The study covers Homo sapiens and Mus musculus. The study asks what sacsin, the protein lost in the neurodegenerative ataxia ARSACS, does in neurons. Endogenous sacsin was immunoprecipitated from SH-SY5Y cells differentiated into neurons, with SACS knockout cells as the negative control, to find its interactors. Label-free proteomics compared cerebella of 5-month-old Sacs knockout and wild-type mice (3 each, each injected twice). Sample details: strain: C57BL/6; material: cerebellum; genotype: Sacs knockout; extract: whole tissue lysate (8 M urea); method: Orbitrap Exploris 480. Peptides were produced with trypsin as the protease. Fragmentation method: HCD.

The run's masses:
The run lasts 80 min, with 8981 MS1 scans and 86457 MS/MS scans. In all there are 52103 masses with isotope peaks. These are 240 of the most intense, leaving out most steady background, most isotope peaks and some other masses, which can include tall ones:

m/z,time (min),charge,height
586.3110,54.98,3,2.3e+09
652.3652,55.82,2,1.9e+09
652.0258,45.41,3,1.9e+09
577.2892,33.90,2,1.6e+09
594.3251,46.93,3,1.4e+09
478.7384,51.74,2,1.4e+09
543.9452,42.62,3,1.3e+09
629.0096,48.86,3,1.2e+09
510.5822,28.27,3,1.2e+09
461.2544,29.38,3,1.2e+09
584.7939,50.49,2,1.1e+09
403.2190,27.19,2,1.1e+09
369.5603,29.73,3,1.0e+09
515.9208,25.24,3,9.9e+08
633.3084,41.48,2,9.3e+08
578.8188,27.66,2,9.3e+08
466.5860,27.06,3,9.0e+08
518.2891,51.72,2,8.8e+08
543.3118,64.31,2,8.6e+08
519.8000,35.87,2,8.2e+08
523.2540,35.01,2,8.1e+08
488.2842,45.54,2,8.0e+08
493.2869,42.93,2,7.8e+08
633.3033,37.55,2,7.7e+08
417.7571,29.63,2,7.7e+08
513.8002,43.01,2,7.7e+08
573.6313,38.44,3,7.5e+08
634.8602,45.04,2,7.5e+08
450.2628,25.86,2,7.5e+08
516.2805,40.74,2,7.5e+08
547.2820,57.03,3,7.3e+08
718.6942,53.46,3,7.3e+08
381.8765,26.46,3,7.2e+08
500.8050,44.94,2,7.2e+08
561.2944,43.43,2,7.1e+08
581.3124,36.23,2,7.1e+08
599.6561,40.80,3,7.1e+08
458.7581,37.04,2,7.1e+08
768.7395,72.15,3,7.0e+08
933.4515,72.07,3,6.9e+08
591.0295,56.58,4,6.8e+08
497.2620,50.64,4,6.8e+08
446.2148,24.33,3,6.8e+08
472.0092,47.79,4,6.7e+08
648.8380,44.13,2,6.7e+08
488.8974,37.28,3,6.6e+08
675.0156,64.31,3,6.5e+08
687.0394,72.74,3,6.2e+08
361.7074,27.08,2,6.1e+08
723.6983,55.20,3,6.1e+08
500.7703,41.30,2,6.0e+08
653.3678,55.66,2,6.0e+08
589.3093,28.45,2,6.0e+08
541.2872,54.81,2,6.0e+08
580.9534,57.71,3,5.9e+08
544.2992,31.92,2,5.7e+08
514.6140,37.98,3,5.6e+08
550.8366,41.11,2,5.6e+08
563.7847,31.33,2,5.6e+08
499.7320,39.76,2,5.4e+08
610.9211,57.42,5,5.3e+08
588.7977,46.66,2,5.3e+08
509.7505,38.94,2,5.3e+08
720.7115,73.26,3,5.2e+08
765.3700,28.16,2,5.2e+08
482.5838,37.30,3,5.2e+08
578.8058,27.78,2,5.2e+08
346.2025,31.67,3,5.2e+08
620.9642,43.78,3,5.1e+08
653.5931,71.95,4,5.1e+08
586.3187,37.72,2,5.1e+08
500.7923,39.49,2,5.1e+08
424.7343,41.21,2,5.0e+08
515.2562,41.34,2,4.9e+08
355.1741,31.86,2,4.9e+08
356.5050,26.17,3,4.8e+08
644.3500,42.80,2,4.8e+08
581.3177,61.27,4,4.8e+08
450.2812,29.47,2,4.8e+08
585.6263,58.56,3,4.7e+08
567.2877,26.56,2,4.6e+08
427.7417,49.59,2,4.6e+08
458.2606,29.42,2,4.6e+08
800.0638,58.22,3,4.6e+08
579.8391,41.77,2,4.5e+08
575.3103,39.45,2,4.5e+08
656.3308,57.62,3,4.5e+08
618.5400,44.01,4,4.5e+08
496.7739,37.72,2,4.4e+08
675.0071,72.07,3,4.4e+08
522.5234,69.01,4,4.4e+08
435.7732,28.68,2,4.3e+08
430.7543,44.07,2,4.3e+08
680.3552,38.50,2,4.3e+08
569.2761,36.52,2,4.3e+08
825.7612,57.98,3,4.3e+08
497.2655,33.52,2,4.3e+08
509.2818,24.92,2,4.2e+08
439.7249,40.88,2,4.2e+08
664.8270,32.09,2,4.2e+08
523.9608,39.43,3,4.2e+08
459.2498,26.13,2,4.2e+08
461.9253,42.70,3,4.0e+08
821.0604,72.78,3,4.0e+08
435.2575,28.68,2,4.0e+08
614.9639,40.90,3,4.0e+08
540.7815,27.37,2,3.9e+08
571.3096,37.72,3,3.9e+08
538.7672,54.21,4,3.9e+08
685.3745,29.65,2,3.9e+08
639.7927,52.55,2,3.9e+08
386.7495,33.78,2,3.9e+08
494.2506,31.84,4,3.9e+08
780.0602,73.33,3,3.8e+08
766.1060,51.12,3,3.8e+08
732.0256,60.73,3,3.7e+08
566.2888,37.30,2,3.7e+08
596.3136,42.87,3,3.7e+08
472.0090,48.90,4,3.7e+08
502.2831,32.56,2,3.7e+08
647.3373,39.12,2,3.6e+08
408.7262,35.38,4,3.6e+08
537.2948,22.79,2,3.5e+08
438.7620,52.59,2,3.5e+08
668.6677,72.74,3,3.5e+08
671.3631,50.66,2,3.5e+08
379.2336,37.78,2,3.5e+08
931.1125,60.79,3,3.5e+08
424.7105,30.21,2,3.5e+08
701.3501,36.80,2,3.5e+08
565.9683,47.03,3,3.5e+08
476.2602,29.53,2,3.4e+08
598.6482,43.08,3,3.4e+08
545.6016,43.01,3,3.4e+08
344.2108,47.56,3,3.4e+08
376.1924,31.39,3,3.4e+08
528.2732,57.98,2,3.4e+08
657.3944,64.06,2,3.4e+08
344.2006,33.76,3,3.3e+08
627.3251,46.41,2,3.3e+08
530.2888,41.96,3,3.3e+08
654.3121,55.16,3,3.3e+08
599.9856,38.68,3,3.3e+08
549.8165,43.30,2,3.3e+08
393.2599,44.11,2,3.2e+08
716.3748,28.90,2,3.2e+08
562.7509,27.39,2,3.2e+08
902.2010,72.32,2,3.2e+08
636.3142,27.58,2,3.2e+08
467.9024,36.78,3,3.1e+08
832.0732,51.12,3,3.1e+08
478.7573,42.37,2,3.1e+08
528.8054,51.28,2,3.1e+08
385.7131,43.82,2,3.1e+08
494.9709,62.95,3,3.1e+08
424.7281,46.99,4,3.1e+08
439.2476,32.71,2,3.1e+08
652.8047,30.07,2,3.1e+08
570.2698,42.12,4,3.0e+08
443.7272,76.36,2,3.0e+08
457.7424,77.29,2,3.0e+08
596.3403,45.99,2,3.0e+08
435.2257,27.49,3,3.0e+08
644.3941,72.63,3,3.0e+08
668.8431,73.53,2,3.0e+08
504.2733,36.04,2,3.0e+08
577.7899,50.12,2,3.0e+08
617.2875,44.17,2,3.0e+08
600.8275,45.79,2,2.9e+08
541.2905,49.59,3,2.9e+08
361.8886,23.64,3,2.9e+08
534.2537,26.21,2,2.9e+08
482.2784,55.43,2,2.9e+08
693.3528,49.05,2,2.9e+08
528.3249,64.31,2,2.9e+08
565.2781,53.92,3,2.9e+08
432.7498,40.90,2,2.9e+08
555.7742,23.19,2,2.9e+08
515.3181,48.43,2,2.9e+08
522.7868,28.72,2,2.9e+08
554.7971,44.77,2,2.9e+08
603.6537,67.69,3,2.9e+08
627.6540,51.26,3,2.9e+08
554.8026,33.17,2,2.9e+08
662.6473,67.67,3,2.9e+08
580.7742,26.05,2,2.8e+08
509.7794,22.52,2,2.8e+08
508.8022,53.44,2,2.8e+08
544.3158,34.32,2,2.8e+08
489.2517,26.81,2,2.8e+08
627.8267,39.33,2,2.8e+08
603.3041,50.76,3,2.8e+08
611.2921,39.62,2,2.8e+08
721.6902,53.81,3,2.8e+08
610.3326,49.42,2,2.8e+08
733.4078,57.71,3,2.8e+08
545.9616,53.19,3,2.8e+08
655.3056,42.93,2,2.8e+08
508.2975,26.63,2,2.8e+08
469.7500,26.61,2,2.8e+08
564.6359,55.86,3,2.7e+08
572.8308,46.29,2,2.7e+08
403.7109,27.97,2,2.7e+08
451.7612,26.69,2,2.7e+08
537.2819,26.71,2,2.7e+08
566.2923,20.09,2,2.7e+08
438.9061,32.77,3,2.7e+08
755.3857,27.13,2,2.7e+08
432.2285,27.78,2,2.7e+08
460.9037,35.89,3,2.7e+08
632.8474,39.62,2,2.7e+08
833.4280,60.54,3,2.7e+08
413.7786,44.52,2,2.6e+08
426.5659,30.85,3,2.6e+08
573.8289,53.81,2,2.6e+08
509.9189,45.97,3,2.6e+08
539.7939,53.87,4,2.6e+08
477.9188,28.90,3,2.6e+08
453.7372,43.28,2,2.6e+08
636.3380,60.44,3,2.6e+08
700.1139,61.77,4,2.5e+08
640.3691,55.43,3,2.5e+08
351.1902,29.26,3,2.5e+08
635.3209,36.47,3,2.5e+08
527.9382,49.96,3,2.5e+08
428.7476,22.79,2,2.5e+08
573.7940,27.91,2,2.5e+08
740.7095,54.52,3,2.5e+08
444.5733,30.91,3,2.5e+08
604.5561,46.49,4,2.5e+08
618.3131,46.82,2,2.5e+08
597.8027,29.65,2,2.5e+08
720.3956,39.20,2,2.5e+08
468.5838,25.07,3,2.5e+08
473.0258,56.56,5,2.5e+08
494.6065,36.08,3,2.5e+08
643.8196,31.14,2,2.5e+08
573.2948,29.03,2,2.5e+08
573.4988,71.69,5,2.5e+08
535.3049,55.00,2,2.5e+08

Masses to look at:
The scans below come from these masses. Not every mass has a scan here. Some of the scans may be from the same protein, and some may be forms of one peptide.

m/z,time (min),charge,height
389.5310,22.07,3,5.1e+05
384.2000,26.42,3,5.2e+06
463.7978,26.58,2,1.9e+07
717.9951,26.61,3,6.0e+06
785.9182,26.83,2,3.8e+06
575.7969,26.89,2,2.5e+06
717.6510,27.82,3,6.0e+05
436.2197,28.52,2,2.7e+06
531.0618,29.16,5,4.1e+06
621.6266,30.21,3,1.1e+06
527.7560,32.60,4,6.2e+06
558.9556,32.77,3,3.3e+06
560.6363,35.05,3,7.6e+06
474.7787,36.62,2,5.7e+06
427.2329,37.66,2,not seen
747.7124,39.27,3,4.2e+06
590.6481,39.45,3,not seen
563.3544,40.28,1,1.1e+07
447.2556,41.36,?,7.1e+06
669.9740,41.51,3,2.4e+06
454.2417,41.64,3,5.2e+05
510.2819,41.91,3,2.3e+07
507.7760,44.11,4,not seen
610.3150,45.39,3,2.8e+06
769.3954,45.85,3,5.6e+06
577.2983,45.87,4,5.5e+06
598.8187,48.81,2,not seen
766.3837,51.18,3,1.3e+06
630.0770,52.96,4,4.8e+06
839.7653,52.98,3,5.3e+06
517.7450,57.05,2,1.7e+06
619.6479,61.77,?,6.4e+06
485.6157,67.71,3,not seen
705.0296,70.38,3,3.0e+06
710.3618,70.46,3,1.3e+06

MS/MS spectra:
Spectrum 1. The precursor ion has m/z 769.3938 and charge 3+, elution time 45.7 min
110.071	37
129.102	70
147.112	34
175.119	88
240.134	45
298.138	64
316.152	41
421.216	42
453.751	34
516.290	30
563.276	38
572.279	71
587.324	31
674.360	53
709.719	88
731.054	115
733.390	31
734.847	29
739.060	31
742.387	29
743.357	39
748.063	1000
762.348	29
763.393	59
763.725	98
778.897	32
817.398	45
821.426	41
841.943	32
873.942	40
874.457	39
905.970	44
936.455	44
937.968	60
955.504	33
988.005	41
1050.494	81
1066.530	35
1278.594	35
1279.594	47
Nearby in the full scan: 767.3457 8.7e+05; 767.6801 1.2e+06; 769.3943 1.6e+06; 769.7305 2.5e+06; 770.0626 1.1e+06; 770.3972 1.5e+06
Best hit: DSIVQLC[+57.0215]TTRPERPM[+15.9949]AFLR
Match probability: 0.90
Alternative assignments: nothing close
Source protein: cAMP-dependent protein kinase type I-alpha regulatory subunit (Prkar1a, Q9DBC7)
Peak identities: {"y1": 175.119, "y7++": 453.751, "y18+++": 731.054, "b3": 316.152, "b13++": 778.897, "b16++": 936.455, "b18++": 1066.530, "y13-NH3++": 817.398, "y14-NH3++": 873.942, "y15-NH3++": 937.968, "b3-H2O": 298.138, "prec-CH4SO+++": 748.063, "prec-H2O+++": 763.393, "prec-NH3+++": 763.725}

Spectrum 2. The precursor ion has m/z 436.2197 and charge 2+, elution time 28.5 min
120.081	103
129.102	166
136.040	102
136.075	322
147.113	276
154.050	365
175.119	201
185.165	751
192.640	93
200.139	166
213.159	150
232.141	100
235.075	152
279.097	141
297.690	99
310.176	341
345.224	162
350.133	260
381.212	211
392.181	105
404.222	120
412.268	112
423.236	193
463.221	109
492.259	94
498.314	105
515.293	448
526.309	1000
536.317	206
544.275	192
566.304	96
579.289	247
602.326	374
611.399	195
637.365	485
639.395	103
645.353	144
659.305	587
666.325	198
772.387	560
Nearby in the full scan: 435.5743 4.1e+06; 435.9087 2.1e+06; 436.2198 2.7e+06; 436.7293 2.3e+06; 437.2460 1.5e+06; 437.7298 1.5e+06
Best hit: SM[+15.9949]TLFTR
Match probability: 0.98
Alternative assignments: nothing close
Source protein: Thymocyte nuclear protein 1 (Thyn1, Q91YJ3)
Peak identities: {"y1": 175.119, "y3": 423.236, "y4": 536.317, "y5": 637.365, "b2": 235.075, "prec-CH4SO++": 404.222, "immonium F": 120.081}

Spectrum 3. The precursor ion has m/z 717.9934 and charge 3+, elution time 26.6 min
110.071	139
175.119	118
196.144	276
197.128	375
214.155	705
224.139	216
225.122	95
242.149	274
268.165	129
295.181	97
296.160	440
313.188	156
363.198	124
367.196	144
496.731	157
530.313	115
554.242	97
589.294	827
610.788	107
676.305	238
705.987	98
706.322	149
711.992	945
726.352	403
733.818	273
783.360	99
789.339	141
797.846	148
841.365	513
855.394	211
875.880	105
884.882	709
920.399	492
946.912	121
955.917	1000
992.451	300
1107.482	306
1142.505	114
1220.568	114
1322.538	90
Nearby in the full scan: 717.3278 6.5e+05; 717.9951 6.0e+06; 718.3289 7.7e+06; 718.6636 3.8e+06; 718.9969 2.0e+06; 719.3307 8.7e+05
Best hit: QLAASSQDMIDHEHPESTR
Match probability: 0.99
Alternative assignments: nothing close
Source protein: Spectrin beta chain (Sptbn2, Q68FG2)
Peak identities: {"y1": 175.119, "y3": 363.198, "y5": 589.294, "y6": 726.352, "y7": 855.394, "y8": 992.451, "y8++": 496.731, "y9": 1107.482, "y9++": 554.242, "y10": 1220.568, "y10++": 610.788, "y11++": 676.305, "y12++": 733.818, "y13++": 797.846, "y14++": 841.365, "y15++": 884.882, "y16++": 920.399, "y17++": 955.917, "b2": 242.149, "b3": 313.188, "y13-NH3++": 789.339, "y15-H2O++": 875.880, "y17-H2O++": 946.912, "b2-H2O": 224.139, "b2-NH3": 225.122, "b3-NH3": 296.160, "b4-NH3": 367.196, "b8-H2O": 783.360, "b11-H2O": 1142.505, "a2": 214.155, "prec-H2O+++": 711.992, "immonium H": 110.071}

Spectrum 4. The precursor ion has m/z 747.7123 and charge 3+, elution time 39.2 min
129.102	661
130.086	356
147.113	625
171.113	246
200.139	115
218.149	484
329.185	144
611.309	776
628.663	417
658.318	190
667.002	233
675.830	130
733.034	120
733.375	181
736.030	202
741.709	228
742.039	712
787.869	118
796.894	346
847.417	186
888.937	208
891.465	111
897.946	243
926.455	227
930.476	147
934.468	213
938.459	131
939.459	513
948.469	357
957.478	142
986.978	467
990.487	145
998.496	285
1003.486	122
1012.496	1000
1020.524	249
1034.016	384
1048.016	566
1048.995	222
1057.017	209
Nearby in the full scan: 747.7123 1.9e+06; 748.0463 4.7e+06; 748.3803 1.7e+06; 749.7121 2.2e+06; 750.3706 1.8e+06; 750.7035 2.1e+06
Best hit: LEDLHRRWDELETTTQAK
Match probability: 0.90
Alternative assignments: nothing close
Source protein: Spectrin beta chain (Sptbn2, Q68FG2)
Peak identities: {"y1": 147.113, "y2": 218.149, "y9": 1020.524, "y15+++": 628.663, "y16+++": 667.002, "b9++": 611.309, "b10++": 675.830, "b12++": 796.894, "b13++": 847.417, "b14++": 897.946, "b15++": 948.469, "b16++": 1012.496, "b17++": 1048.016, "y1-H2O": 129.102, "y1-NH3": 130.086, "y2-H2O": 200.139, "y3-NH3": 329.185, "y9-NH3": 1003.486, "b14-H2O++": 888.937, "b15-H2O++": 939.459, "prec-H2O+++": 741.709, "prec-NH3+++": 742.039}

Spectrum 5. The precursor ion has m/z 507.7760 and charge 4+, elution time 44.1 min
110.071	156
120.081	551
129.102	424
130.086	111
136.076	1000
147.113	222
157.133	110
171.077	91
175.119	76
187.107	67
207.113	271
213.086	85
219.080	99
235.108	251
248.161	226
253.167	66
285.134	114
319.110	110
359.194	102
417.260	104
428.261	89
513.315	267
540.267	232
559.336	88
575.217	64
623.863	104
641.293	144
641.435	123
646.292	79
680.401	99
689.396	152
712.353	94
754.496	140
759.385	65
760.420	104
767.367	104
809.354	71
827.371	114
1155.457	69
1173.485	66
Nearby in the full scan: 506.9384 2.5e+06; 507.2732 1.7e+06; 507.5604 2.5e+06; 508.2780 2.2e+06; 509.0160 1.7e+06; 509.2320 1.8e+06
Best hit: QQHSSTLESYLIKPIQR
Match probability: 0.90
Alternative assignments: nothing close
Source protein: Rho guanine nucleotide exchange factor TIAM1 (Tiam1, Q60610)
Peak identities: {"y1": 175.119, "y4": 513.315, "y6": 754.496, "y9++": 559.336, "y10++": 623.863, "y11++": 680.401, "immonium H": 110.071, "immonium Y": 136.076}

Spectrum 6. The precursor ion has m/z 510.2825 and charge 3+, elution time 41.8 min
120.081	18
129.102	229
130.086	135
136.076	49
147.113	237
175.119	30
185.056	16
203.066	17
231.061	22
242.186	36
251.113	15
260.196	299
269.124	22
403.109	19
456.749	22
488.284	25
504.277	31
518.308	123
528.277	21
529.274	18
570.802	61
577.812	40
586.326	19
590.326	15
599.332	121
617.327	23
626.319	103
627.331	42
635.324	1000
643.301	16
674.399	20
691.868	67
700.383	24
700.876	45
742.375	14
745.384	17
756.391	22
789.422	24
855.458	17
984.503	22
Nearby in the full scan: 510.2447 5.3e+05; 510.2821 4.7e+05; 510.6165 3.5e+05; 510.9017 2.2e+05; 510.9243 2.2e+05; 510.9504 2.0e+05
Best hit: ERELVERLEDLK
Match probability: 0.99
Alternative assignments: nothing close
Source protein: Calcium uniporter protein, mitochondrial (Mcu, Q3UMR5)
Peak identities: {"y1": 147.113, "y2": 260.196, "b4": 528.277, "b6": 756.391, "b7++": 456.749, "b9++": 577.812, "b10++": 635.324, "b11++": 691.868, "y1-H2O": 129.102, "y1-NH3": 130.086, "y2-H2O": 242.186, "b2-NH3": 269.124, "b10-H2O++": 626.319, "prec-H2O+++": 504.277}

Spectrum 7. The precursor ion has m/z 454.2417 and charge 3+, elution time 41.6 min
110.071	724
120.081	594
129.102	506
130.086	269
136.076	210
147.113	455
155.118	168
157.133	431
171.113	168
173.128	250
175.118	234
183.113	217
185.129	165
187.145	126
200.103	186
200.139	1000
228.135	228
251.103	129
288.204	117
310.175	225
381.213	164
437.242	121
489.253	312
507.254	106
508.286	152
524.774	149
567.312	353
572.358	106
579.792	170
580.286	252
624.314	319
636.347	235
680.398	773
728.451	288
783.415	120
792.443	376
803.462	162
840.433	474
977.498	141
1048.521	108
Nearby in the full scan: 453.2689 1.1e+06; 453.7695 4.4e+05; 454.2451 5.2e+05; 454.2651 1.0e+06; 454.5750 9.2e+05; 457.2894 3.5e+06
Best hit: unidentified

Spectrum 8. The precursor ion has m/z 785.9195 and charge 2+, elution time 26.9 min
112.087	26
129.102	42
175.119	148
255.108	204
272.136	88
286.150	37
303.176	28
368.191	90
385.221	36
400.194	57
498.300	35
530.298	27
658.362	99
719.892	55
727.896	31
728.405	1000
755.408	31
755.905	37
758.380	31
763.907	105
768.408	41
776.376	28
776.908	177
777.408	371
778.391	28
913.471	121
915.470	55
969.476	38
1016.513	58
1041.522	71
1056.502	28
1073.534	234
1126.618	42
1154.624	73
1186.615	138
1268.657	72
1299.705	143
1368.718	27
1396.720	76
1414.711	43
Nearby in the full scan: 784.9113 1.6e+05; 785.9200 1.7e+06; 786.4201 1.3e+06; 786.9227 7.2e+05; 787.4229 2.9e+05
Best hit: DRIIGTQEQLNQR
Match probability: 0.99
Alternative assignments: nothing close
Source protein: Spectrin beta chain (Sptbn2, Q68FG2)
Peak identities: {"y1": 175.119, "y2": 303.176, "y4": 530.298, "y5": 658.362, "y7": 915.470, "y8": 1016.513, "y9": 1073.534, "y10": 1186.615, "y11": 1299.705, "y12++": 728.405, "b2": 272.136, "b3": 385.221, "b4": 498.300, "b8": 913.471, "b9": 1041.522, "b10": 1154.624, "b11": 1268.657, "b12": 1396.720, "y2-NH3": 286.150, "y3-NH3": 400.194, "y9-NH3": 1056.502, "y12-NH3++": 719.892, "b2-NH3": 255.108, "b3-NH3": 368.191, "a10": 1126.618, "a12": 1368.718, "prec-H2O++": 776.908, "prec-NH3++": 777.408, "immonium R-NH3": 112.087}

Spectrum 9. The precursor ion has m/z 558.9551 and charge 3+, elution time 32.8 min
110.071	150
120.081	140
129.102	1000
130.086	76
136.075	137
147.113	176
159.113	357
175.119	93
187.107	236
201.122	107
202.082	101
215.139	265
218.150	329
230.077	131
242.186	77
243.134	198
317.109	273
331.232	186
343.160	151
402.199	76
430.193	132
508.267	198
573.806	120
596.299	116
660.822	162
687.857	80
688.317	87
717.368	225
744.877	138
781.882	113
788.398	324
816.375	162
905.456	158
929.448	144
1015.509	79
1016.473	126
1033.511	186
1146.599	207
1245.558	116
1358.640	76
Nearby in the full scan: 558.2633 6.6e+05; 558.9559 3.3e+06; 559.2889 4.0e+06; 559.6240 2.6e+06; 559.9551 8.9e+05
Best hit: VSNDIIQSKEDDIKA
Match probability: 0.99
Alternative assignments: nothing close
Source protein: Neural cell adhesion molecule 2 (Ncam2, O35136)
Peak identities: {"y2": 218.150, "y3": 331.232, "y8": 905.456, "y9": 1033.511, "y10": 1146.599, "y10++": 573.806, "y12++": 687.857, "y13++": 744.877, "y14++": 788.398, "b2": 187.107, "y2-NH3": 201.122, "y9-H2O": 1015.509, "y9-NH3": 1016.473, "a2": 159.113, "internal-SND": 317.109, "internal-NDI": 343.160, "internal-SNDI": 430.193}

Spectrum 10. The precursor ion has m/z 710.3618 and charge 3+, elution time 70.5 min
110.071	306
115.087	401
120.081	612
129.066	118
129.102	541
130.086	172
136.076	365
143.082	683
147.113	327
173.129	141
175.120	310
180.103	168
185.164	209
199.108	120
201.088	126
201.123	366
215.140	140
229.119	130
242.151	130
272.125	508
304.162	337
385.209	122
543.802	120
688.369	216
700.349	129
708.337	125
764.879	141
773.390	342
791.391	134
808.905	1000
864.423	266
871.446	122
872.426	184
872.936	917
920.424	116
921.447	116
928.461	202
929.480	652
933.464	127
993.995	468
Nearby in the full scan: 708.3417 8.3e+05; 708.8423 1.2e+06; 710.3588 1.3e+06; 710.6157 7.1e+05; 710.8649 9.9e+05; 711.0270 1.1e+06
Best hit: AAELQAQW[+15.9949]ERLEALAEER
Match probability: 0.70
Alternative assignments: something unlisted (0.30)
Source protein: Spectrin beta chain (Sptbn2, Q68FG2), if the peptide is right
Peak identities: {"y1": 175.120, "y2": 304.162, "y6": 688.369, "y9++": 543.802, "y12++": 773.390, "y13++": 808.905, "y14++": 872.936, "y15++": 929.480, "y16++": 993.995, "b2": 143.082, "b3": 272.125, "b4": 385.209, "y11-H2O++": 700.349, "y12-NH3++": 764.879, "y14-NH3++": 864.423, "a2": 115.087, "internal-AE": 201.088, "internal-LQ": 242.151}

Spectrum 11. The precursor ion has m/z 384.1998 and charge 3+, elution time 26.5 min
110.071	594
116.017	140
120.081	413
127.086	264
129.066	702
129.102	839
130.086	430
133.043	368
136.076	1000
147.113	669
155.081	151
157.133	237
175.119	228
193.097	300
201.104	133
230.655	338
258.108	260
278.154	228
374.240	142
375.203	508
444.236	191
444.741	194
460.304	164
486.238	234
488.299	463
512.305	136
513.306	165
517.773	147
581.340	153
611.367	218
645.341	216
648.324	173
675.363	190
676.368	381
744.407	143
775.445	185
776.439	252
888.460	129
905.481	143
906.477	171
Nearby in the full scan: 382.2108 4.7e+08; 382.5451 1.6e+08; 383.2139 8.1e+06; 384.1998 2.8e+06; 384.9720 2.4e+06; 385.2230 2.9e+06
Best hit: FRALC[+57.0215]QPMK
Match probability: 0.99
Alternative assignments: nothing close
Source protein: Spectrin beta chain (Sptbn2, Q68FG2)
Peak identities: {"y1": 147.113, "y2": 278.154, "y3": 375.203, "b4": 488.299, "b5": 648.324, "y1-H2O": 129.102, "y1-NH3": 130.086, "y4-NH3": 486.238, "a4": 460.304, "immonium F": 120.081, "immonium C(cam)": 133.043}

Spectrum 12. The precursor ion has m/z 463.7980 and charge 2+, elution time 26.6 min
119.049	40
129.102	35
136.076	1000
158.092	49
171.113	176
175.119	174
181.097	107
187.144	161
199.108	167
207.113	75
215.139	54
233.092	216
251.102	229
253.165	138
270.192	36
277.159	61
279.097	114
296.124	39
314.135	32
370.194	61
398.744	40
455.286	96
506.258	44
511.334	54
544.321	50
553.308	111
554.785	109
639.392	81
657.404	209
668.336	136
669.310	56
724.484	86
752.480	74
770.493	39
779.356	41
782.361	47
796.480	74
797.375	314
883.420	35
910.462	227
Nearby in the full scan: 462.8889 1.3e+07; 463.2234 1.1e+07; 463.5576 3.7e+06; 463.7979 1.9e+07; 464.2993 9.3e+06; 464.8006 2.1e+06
Best hit: LRLQQLR
Match probability: 0.85
Alternative assignments: something unlisted (0.15)
Peak identities: {"y1": 175.119, "y4": 544.321, "y5": 657.404, "b2": 270.192, "b4": 511.334, "b5": 639.392, "b6": 752.480, "y1-NH3": 158.092, "y6-NH3": 796.480, "y6-NH3++": 398.744, "b2-NH3": 253.165, "a6": 724.484, "prec-NH3++": 455.286}

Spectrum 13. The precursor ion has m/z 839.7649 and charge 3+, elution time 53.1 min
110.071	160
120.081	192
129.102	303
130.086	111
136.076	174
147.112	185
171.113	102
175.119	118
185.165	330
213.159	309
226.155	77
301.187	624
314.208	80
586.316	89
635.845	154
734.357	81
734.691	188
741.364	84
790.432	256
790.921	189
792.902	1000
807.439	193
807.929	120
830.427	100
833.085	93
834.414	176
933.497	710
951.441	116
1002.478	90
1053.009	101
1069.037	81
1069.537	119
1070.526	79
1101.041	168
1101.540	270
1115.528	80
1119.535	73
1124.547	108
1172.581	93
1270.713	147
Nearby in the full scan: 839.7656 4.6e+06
Best hit: LRTLGEEVTRDQADPQC[+57.0215]LFLR
Match probability: 0.90
Alternative assignments: nothing close
Source protein: Spectrin beta chain (Sptbn2, Q68FG2)
Peak identities: {"y1": 175.119, "y7": 933.497, "y19++": 1124.547, "b11++": 635.845, "b14++": 792.902, "b19++": 1115.528, "y9-H2O": 1101.540, "immonium F": 120.081}

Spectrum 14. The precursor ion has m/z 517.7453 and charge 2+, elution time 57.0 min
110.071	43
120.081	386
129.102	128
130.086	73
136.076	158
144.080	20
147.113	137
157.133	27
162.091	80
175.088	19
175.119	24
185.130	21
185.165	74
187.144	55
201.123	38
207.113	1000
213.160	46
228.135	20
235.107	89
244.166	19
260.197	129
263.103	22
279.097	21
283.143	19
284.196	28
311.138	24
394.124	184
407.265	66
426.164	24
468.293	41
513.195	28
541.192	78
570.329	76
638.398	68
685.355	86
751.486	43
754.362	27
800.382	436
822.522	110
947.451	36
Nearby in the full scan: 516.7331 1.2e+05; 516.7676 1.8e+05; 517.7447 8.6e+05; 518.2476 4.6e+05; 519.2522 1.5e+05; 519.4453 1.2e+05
Best hit: SFDDYFLK
Match probability: 0.99
Alternative assignments: nothing close
Source protein: Metabotropic glutamate receptor 1 (Grm1, P97772)
Peak identities: {"y1": 147.113, "y2": 260.197, "y3": 407.265, "y4": 570.329, "y5": 685.355, "y6": 800.382, "y7": 947.451, "b2": 235.107, "y1-H2O": 129.102, "y1-NH3": 130.086, "a2": 207.113, "internal-FD": 263.103, "internal-DY": 279.097, "internal-YF-CO": 283.143, "internal-YF": 311.138, "internal-DDY": 394.124, "internal-DYF": 426.164, "internal-FDDY": 541.192, "immonium F": 120.081, "immonium Y": 136.076}

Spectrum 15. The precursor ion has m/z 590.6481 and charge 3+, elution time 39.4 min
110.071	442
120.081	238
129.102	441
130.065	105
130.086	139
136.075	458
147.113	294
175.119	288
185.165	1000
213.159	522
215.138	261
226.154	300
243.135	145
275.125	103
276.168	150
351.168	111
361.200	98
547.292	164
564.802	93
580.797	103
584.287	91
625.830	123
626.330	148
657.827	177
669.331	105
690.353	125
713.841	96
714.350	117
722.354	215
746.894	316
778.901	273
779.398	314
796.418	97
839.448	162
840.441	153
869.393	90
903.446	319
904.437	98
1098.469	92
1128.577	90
Best hit: LVIEDAPKPC[+57.0215]VPVGM[+15.9949]K selected as M+1
Match probability: 0.98
Alternative assignments: nothing close
Source protein: Ankyrin-3 (Ank3, G5E8K5)
Peak identities: {"y1": 147.113, "y3": 351.168, "y5": 547.292, "y8": 903.446, "y10": 1128.577, "y10++": 564.802, "y12++": 657.827, "y13++": 722.354, "y14++": 778.901, "b2": 213.159, "y1-H2O": 129.102, "y1-NH3": 130.086, "y8-CH4SO": 839.448, "y12-CH4SO++": 625.830, "y13-CH4SO++": 690.353, "y13-NH3++": 713.841, "y14-CH4SO++": 746.894, "a2": 185.165, "internal-IE-CO": 215.138, "internal-PK": 226.154, "internal-IE": 243.135, "y12-CH4SO++ isotope": 626.330, "y13-NH3++ isotope": 714.350, "y14++ isotope": 779.398}

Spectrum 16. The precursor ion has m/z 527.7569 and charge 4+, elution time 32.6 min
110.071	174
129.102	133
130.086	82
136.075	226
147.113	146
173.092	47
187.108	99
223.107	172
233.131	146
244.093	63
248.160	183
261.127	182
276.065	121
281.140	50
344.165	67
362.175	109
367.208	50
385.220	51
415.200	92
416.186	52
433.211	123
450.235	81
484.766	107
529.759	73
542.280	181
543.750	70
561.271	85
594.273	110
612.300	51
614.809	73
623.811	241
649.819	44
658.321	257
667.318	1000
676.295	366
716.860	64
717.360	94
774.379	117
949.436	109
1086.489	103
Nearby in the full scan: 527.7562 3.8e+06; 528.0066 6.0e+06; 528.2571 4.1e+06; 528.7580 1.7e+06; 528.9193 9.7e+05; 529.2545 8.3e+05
Best hit: M[+15.9949]LTAQDVSYDEARNLHTK
Match probability: 0.99
Alternative assignments: nothing close
Source protein: Spectrin beta chain (Sptbn2, Q68FG2)
Peak identities: {"y1": 147.113, "y2": 248.160, "y3": 385.220, "y8++": 484.766, "y9++": 542.280, "y10++": 623.811, "y12++": 716.860, "y13++": 774.379, "b2": 261.127, "b3": 362.175, "b4": 433.211, "b5": 561.271, "b6": 676.295, "y1-H2O": 129.102, "y1-NH3": 130.086, "y3-H2O": 367.208, "y10-H2O++": 614.809, "y11-H2O++": 658.321, "b3-H2O": 344.165, "b4-H2O": 415.200, "b6-CH4SO": 612.300, "a2": 233.131, "internal-TA": 173.092, "internal-VS": 187.108, "internal-QD": 244.093, "immonium H": 110.071, "immonium Y": 136.075, "y12++ isotope": 717.360}

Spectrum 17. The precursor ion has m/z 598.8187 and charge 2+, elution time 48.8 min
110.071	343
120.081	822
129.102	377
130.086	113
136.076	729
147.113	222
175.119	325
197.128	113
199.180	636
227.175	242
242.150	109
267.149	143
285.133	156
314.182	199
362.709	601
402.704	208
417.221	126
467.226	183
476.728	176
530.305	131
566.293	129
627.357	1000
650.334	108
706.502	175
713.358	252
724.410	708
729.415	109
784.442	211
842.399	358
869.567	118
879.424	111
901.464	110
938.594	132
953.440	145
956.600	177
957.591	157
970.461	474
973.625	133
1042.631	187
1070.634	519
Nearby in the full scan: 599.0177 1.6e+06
Best hit: LLQEFVYER
Match probability: 0.99
Alternative assignments: nothing close
Source protein: Metabotropic glutamate receptor 1 (Grm1, P97772)
Peak identities: {"y1": 175.119, "y3": 467.226, "y4": 566.293, "y5": 713.358, "y6": 842.399, "y7": 970.461, "b2": 227.175, "y7-NH3": 953.440, "y7-H2O++": 476.728, "a2": 199.180, "immonium F": 120.081, "immonium Y": 136.076}
Probably co-isolated: ILIRPLYSNPPLNGAR [z=3] - y4 417.221, y5 530.305, y6 627.357, b6 706.502, y7 724.410, b9 1070.634

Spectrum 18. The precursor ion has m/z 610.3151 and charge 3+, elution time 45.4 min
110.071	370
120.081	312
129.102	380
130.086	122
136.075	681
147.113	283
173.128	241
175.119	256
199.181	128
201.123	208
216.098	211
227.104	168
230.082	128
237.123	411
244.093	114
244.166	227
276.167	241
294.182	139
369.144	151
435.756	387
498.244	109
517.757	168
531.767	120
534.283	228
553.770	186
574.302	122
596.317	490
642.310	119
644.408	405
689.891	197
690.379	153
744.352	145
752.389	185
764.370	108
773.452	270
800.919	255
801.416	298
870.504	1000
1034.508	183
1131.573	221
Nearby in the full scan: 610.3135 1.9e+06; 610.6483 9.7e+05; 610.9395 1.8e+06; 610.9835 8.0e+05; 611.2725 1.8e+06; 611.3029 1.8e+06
Best hit: AMTM[+15.9949]PPVSQPEGSIVLR
Match probability: 0.55
Alternative assignments: AM[+15.9949]TMPPVSQPEGSIVLR (0.35)
Source protein: Spectrin beta chain (Sptbn2, Q68FG2)
Peak identities (first sequence): {"y1": 175.119, "y6": 644.408, "y7": 773.452, "y8": 870.504, "y8++": 435.756, "y13++": 689.891, "internal-PPV": 294.182}

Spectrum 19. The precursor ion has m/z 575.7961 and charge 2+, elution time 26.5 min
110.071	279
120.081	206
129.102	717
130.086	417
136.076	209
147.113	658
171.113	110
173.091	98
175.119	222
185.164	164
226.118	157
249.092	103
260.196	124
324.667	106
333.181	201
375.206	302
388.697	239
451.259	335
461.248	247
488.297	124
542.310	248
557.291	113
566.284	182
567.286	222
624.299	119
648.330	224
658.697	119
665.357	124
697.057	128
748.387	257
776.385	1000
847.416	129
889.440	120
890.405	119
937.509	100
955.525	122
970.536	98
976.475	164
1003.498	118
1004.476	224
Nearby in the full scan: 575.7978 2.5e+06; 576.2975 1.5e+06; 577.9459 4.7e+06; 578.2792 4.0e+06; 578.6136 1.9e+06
The same neutral mass as scan 11, in a different charge state and at about the same time. Shared peaks include scan 11's b4, b5 and y1.
Best hit: FRALC[+57.0215]QPMK
Match probability: 0.95
Alternative assignments: FRLAC[+57.0215]QPMK (0.05)
Source protein: Spectrin beta chain (Sptbn2, Q68FG2)
Peak identities (first sequence): {"y1": 147.113, "y7": 847.416, "b4": 488.297, "b5": 648.330, "b5++": 324.667, "b6": 776.385, "b6++": 388.697, "b8": 1004.476, "y1-H2O": 129.102, "y1-NH3": 130.086, "a6": 748.387, "prec-NH3++": 567.286, "internal-QP": 226.118, "immonium F": 120.081}

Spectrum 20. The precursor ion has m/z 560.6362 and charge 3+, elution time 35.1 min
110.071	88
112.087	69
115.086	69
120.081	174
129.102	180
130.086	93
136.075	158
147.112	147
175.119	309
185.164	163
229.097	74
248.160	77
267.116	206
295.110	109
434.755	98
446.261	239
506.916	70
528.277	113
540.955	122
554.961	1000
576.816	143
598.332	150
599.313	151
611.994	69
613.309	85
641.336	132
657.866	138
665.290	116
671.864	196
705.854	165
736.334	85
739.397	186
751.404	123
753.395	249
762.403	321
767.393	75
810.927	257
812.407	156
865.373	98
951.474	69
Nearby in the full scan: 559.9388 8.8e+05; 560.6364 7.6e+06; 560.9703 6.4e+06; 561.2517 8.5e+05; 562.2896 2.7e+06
Best hit: RLEEALRAQQFYR
Match probability: 0.99
Alternative assignments: nothing close
Source protein: Spectrin beta chain (Sptbn2, Q68FG2)
Peak identities: {"y1": 175.119, "y4": 613.309, "y6": 812.407, "y9++": 576.816, "y10++": 641.336, "y11++": 705.854, "y12++": 762.403, "b4": 528.277, "b5": 599.313, "b7++": 434.755, "b10++": 598.332, "b11++": 671.864, "b12++": 753.395, "y7-NH3": 951.474, "prec-NH3+++": 554.961, "immonium R-NH3": 112.087, "immonium F": 120.081, "immonium Y": 136.075}

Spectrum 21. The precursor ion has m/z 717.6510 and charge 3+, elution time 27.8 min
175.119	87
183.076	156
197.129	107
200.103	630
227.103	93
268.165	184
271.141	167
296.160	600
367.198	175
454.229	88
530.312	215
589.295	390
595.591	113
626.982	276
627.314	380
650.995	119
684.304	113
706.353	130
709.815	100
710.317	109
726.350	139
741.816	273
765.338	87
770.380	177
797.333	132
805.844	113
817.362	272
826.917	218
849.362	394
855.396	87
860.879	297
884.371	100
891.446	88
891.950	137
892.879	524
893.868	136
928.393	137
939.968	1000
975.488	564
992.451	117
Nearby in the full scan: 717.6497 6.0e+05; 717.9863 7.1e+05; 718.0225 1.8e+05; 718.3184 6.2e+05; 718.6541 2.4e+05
Against scan 3, this peptide measures about 1.03 Da lighter. The peaks in common include scan 3's y1, y5, y6, y7 and y8.
Best hit: [-17.0265]-QLAASSQDM[+15.9949]IDHEHPESTR
Match probability: 0.98
Alternative assignments: nothing close
Source protein: Spectrin beta chain (Sptbn2, Q68FG2)
Peak identities: {"y1": 175.119, "y5": 589.295, "y6": 726.350, "y7": 855.396, "y8": 992.451, "y11++": 684.304, "y12++": 741.816, "y13++": 805.844, "y14++": 849.362, "y15++": 892.879, "y16++": 928.393, "b3": 296.160, "b4": 367.198, "b5": 454.229, "y12-CH4SO++": 709.815, "y13-NH3++": 797.333, "y14-CH4SO++": 817.362, "y15-CH4SO++": 860.879, "y15-NH3++": 884.371, "a2": 197.129, "a3": 268.165, "internal-PE": 227.103, "y12-CH4SO++ isotope": 710.317}

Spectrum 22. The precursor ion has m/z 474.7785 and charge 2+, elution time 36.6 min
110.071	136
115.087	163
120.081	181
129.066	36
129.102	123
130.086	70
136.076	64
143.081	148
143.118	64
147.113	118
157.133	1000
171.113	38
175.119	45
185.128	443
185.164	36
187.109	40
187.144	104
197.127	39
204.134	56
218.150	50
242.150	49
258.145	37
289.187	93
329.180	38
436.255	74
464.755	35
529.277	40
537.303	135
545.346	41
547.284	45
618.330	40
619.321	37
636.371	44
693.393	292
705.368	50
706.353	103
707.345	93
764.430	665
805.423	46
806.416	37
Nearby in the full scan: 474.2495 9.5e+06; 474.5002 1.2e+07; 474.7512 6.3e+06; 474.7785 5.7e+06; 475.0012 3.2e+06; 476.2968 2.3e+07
Best hit: ALAGVTFAAK
Match probability: 0.99
Alternative assignments: nothing close
Source protein: BAR/IMD domain-containing adapter protein 2 (Baiap2, Q8BKX1)
Peak identities: {"y1": 147.113, "y2": 218.150, "y3": 289.187, "y4": 436.255, "y5": 537.303, "y6": 636.371, "y7": 693.393, "y8": 764.430, "b2": 185.128, "y1-H2O": 129.102, "y1-NH3": 130.086, "a2": 157.133, "internal-AA-CO": 115.087, "internal-AG": 129.066, "internal-AA": 143.081, "internal-LAG": 242.150, "internal-GVT": 258.145, "internal-AGVT": 329.180, "immonium F": 120.081}

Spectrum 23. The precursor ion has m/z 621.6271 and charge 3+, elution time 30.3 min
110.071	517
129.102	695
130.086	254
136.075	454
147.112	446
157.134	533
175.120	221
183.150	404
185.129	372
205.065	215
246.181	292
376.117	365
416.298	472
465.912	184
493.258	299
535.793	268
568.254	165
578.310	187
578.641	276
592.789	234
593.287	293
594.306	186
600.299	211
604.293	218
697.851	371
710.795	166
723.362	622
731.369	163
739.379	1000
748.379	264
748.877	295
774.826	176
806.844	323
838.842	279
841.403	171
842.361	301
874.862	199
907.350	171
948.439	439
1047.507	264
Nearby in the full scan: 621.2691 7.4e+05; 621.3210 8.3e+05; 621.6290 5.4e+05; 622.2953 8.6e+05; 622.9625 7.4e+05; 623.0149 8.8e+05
Best hit: M[+15.9949]GYTPLHVGC[+57.0215]HYGNIK
Match probability: 0.99
Alternative assignments: nothing close
Source protein: Ankyrin-3 (Ank3, G5E8K5)
Peak identities: {"y1": 147.112, "y8": 948.439, "y9": 1047.507, "y10++": 592.789, "y12++": 697.851, "y13++": 748.379, "b2": 205.065, "y1-H2O": 129.102, "y1-NH3": 130.086, "y13-H2O++": 739.379, "prec-CH4SO+++": 600.299, "immonium H": 110.071, "immonium Y": 136.075, "y10++ isotope": 593.287, "y13++ isotope": 748.877}

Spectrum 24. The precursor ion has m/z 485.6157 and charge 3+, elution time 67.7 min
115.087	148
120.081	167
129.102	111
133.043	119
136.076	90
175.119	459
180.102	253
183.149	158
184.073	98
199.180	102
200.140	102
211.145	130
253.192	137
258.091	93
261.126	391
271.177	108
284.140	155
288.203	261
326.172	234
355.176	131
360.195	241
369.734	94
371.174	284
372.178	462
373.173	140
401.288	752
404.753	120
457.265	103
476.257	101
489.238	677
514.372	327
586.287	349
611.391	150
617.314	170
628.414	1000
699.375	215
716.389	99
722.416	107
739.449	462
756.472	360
Best hit: LM[+15.9949]VEPLQNILIR
Match probability: 0.99
Alternative assignments: nothing close
Source protein: Cullin-2 (Cul2, Q9D4H8)
Peak identities: {"y1": 175.119, "y2": 288.203, "y3": 401.288, "y4": 514.372, "y5": 628.414, "y6": 756.472, "b2": 261.126, "b3": 360.195, "b4": 489.238, "b5": 586.287, "b6": 699.375, "y2-NH3": 271.177, "y5-NH3": 611.391, "y6-NH3": 739.449, "internal-PL-CO": 183.149, "internal-PL": 211.145, "internal-VEP": 326.172}

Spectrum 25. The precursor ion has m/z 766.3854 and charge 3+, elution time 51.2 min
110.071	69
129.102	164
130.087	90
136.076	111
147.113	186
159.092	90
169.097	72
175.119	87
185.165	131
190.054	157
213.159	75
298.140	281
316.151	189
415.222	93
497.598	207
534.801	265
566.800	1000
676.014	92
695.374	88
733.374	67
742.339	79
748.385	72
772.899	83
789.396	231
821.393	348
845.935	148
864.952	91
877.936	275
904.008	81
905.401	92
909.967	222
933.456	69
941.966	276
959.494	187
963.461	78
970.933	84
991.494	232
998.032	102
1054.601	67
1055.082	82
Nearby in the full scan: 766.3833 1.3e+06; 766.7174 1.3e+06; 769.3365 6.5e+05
Best hit: DSIVQLC[+47.9847]TTRPERPM[+15.9949]AFLR
Match probability: 0.35
Alternative assignments: something unlisted (0.65)
Source protein: cAMP-dependent protein kinase type I-alpha regulatory subunit (Prkar1a, Q9DBC7), if the peptide is right
Peak identities: {"y1": 175.119, "y9++": 566.800, "y11++": 695.374, "y13++": 821.393, "y14++": 877.936, "y15++": 941.966, "y16++": 991.494, "b3": 316.151, "b4": 415.222, "y6-NH3": 733.374, "y9-CH4SO++": 534.801, "y13-CH4SO++": 789.396, "y14-CH4SO++": 845.935, "y15-CH4SO++": 909.967, "y15-NH3++": 933.456, "b3-H2O": 298.140, "internal-IV-CO": 185.165, "internal-IV": 213.159}

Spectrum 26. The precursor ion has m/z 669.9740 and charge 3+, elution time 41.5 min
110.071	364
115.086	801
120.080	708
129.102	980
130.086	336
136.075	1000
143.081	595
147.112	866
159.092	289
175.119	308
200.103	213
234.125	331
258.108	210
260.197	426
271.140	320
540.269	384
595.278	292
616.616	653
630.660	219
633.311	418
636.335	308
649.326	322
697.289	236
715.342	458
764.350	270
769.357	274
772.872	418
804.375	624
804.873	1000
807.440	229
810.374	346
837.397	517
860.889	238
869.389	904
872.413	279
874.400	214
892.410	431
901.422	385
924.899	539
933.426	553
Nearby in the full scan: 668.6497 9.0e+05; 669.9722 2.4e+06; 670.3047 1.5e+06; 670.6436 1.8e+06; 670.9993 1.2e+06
Best hit: AAQEANRDLM[+15.9949]QDMEELK
Match probability: 0.99
Alternative assignments: nothing close
Source protein: CAP-Gly domain-containing linker protein 1 (Clip1, Q922J3)
Peak identities: {"y1": 147.112, "y2": 260.197, "y5": 649.326, "y6": 764.350, "y7": 892.410, "y12++": 769.357, "y13++": 804.873, "y14++": 869.389, "y15++": 933.426, "b2": 143.081, "b3": 271.140, "y1-H2O": 129.102, "y1-NH3": 130.086, "y7-H2O": 874.400, "y13-CH4SO++": 772.872, "y14-CH4SO++": 837.397, "y14-NH3++": 860.889, "y15-CH4SO++": 901.422, "y15-NH3++": 924.899, "a2": 115.086, "internal-AQ": 200.103, "internal-QE": 258.108}

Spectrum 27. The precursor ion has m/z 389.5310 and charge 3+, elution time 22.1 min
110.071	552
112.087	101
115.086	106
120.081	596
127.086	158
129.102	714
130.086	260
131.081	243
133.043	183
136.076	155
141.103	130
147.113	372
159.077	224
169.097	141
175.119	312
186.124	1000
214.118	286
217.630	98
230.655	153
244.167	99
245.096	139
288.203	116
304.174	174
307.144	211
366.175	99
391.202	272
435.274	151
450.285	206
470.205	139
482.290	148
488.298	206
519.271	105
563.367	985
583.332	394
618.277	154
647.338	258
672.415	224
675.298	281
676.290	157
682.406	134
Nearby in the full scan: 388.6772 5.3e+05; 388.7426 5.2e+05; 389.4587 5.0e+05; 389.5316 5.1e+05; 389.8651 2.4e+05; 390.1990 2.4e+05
Relative to scan 11, the neutral mass is about 15.99 Da heavier. Shared peaks include scan 11's b4 and y1. Shifted by that mass: scan 11's y3 to 391.202.
Best hit: FRALC[+57.0215]QPM[+15.9949]K
Match probability: 0.95
Alternative assignments: nothing close
Source protein: Spectrin beta chain (Sptbn2, Q68FG2)
Peak identities: {"y1": 147.113, "y3": 391.202, "b2": 304.174, "b4": 488.298, "y1-H2O": 129.102, "y1-NH3": 130.086, "immonium R-NH3": 112.087, "immonium F": 120.081, "immonium C(cam)": 133.043}

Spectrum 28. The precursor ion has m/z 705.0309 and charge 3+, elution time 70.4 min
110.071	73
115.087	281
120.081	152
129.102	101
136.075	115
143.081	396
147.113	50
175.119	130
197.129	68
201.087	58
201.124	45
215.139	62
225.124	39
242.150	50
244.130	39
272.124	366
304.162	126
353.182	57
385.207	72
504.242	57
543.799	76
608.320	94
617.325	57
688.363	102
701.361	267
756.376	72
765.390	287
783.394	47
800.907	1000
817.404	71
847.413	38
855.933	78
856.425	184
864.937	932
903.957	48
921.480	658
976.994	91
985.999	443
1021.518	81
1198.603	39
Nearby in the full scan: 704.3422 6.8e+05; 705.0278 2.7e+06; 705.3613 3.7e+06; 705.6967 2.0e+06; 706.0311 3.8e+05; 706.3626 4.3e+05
Best hit: AAELQAQWERLEALAEER
Match probability: 0.90
Alternative assignments: nothing close
Source protein: Spectrin beta chain (Sptbn2, Q68FG2)
Peak identities: {"y1": 175.119, "y2": 304.162, "y4": 504.242, "y5": 617.325, "y6": 688.363, "y7": 817.404, "y9++": 543.799, "y10++": 608.320, "y11++": 701.361, "y12++": 765.390, "y13++": 800.907, "y14++": 864.937, "y15++": 921.480, "y16++": 985.999, "y17++": 1021.518, "b2": 143.081, "b3": 272.124, "b4": 385.207, "y10-NH3": 1198.603, "y14-H2O++": 855.933, "y14-NH3++": 856.425, "y16-H2O++": 976.994, "a2": 115.087, "a3": 244.130, "internal-AE": 201.087, "internal-LQ": 242.150}

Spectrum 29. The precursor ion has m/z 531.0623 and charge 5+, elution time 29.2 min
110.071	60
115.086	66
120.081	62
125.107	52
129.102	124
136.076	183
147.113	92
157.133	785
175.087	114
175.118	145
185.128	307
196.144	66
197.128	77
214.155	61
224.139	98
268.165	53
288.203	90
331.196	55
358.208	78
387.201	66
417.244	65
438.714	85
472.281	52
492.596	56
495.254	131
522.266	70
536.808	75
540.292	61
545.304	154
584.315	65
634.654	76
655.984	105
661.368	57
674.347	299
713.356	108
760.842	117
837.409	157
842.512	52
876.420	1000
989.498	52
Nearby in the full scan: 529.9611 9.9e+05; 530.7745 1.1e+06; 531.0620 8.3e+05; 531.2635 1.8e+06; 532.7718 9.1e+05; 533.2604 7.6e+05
Best hit: QLAASSQDM[+15.9949]IDHEHPESTRLTIR
Match probability: 0.60
Alternative assignments: something unlisted (0.40)
Source protein: Spectrin beta chain (Sptbn2, Q68FG2), if the peptide is right
Peak identities: {"y1": 175.118, "y2": 288.203, "y9++": 536.808, "y9+++": 358.208, "y12+++": 492.596, "y16+++": 655.984, "b2-H2O": 224.139, "a2": 214.155, "immonium H": 110.071}

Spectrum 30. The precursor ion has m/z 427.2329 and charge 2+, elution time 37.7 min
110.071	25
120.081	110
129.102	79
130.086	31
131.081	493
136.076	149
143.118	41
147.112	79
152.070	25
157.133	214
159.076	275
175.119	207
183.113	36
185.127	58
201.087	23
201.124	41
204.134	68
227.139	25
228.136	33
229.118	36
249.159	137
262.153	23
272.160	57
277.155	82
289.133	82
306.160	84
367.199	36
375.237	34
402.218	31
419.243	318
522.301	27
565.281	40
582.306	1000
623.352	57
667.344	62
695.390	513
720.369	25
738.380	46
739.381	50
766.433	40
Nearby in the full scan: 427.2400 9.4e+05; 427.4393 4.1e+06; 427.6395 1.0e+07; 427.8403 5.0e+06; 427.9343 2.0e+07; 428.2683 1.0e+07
Best hit: SAIYLMR
Match probability: 0.99
Alternative assignments: nothing close
Source protein: T-cell immunomodulatory protein (Itfg1, Q99KW9)
Peak identities: {"y1": 175.119, "y2": 306.160, "y3": 419.243, "y4": 582.306, "y5": 695.390, "y6": 766.433, "b2": 159.076, "b3": 272.160, "y2-NH3": 289.133, "y3-NH3": 402.218, "y4-NH3": 565.281, "a2": 131.081, "internal-AI-CO": 157.133, "internal-AI": 185.127, "internal-IY-CO": 249.159, "internal-IY": 277.155, "immonium Y": 136.076}

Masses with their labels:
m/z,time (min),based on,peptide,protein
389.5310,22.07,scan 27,FRALC[+57.0215]QPM[+15.9949]K,Sptbn2
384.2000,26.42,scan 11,FRALC[+57.0215]QPMK,Sptbn2
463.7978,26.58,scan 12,LRLQQLR,-
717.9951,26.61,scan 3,QLAASSQDMIDHEHPESTR,Sptbn2
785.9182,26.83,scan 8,DRIIGTQEQLNQR,Sptbn2
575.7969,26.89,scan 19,FRALC[+57.0215]QPMK,Sptbn2
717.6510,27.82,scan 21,[-17.0265]-QLAASSQDM[+15.9949]IDHEHPESTR,Sptbn2
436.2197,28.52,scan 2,SM[+15.9949]TLFTR,Thyn1
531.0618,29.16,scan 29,QLAASSQDM[+15.9949]IDHEHPESTRLTIR (uncertain),"Sptbn2, if the peptide is right"
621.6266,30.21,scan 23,M[+15.9949]GYTPLHVGC[+57.0215]HYGNIK,Ank3
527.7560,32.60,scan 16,M[+15.9949]LTAQDVSYDEARNLHTK,Sptbn2
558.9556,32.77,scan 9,VSNDIIQSKEDDIKA,Ncam2
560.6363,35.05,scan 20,RLEEALRAQQFYR,Sptbn2
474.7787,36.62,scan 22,ALAGVTFAAK,Baiap2
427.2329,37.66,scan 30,SAIYLMR,Itfg1
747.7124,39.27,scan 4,LEDLHRRWDELETTTQAK,Sptbn2
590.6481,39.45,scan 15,LVIEDAPKPC[+57.0215]VPVGM[+15.9949]K selected as M+1,Ank3
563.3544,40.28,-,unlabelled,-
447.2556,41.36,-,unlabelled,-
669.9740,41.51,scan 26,AAQEANRDLM[+15.9949]QDMEELK,Clip1
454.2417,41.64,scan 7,unlabelled,-
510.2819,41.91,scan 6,ERELVERLEDLK,Mcu
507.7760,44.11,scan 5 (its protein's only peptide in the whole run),QQHSSTLESYLIKPIQR,Tiam1 (rests on one peptide)
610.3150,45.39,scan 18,AMTM[+15.9949]PPVSQPEGSIVLR (site uncertain),Sptbn2
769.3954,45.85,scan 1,DSIVQLC[+57.0215]TTRPERPM[+15.9949]AFLR,Prkar1a
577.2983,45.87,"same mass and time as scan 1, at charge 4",DSIVQLC[+57.0215]TTRPERPM[+15.9949]AFLR,Prkar1a
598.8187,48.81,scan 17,LLQEFVYER,Grm1
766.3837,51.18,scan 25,DSIVQLC[+47.9847]TTRPERPM[+15.9949]AFLR (only a guess),"Prkar1a, if the peptide is right"
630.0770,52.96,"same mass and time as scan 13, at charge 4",LRTLGEEVTRDQADPQC[+57.0215]LFLR,Sptbn2
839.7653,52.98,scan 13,LRTLGEEVTRDQADPQC[+57.0215]LFLR,Sptbn2
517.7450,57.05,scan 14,SFDDYFLK,Grm1
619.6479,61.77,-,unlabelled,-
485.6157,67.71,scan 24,LM[+15.9949]VEPLQNILIR,Cul2
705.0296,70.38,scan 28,AAELQAQWERLEALAEER,Sptbn2
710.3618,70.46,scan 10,AAELQAQW[+15.9949]ERLEALAEER (uncertain),"Sptbn2, if the peptide is right"

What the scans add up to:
- Scans 3, 4, 8, 11, 13, 16, 18, 19, 20, 21, 27 and 28: 9 peptides of Spectrin beta chain (Sptbn2, Q68FG2). These scans cover residues 722-739, 927-939, 1124-1144, 1298-1315, 1358-1375, 1470-1478, 1583-1595, 1646-1664 and 2352-2368 of its 2388 residues. Scans 10 and 29 may belong here too.
- Scans 14 and 17: 2 peptides of Metabotropic glutamate receptor 1 (Grm1, P97772). These scans cover residues 349-356 and 1113-1121 of its 1199 residues.
- Scans 15 and 23: 2 peptides of Ankyrin-3 (Ank3, G5E8K5). These scans cover residues 712-727 and 1898-1913 of its 1961 residues.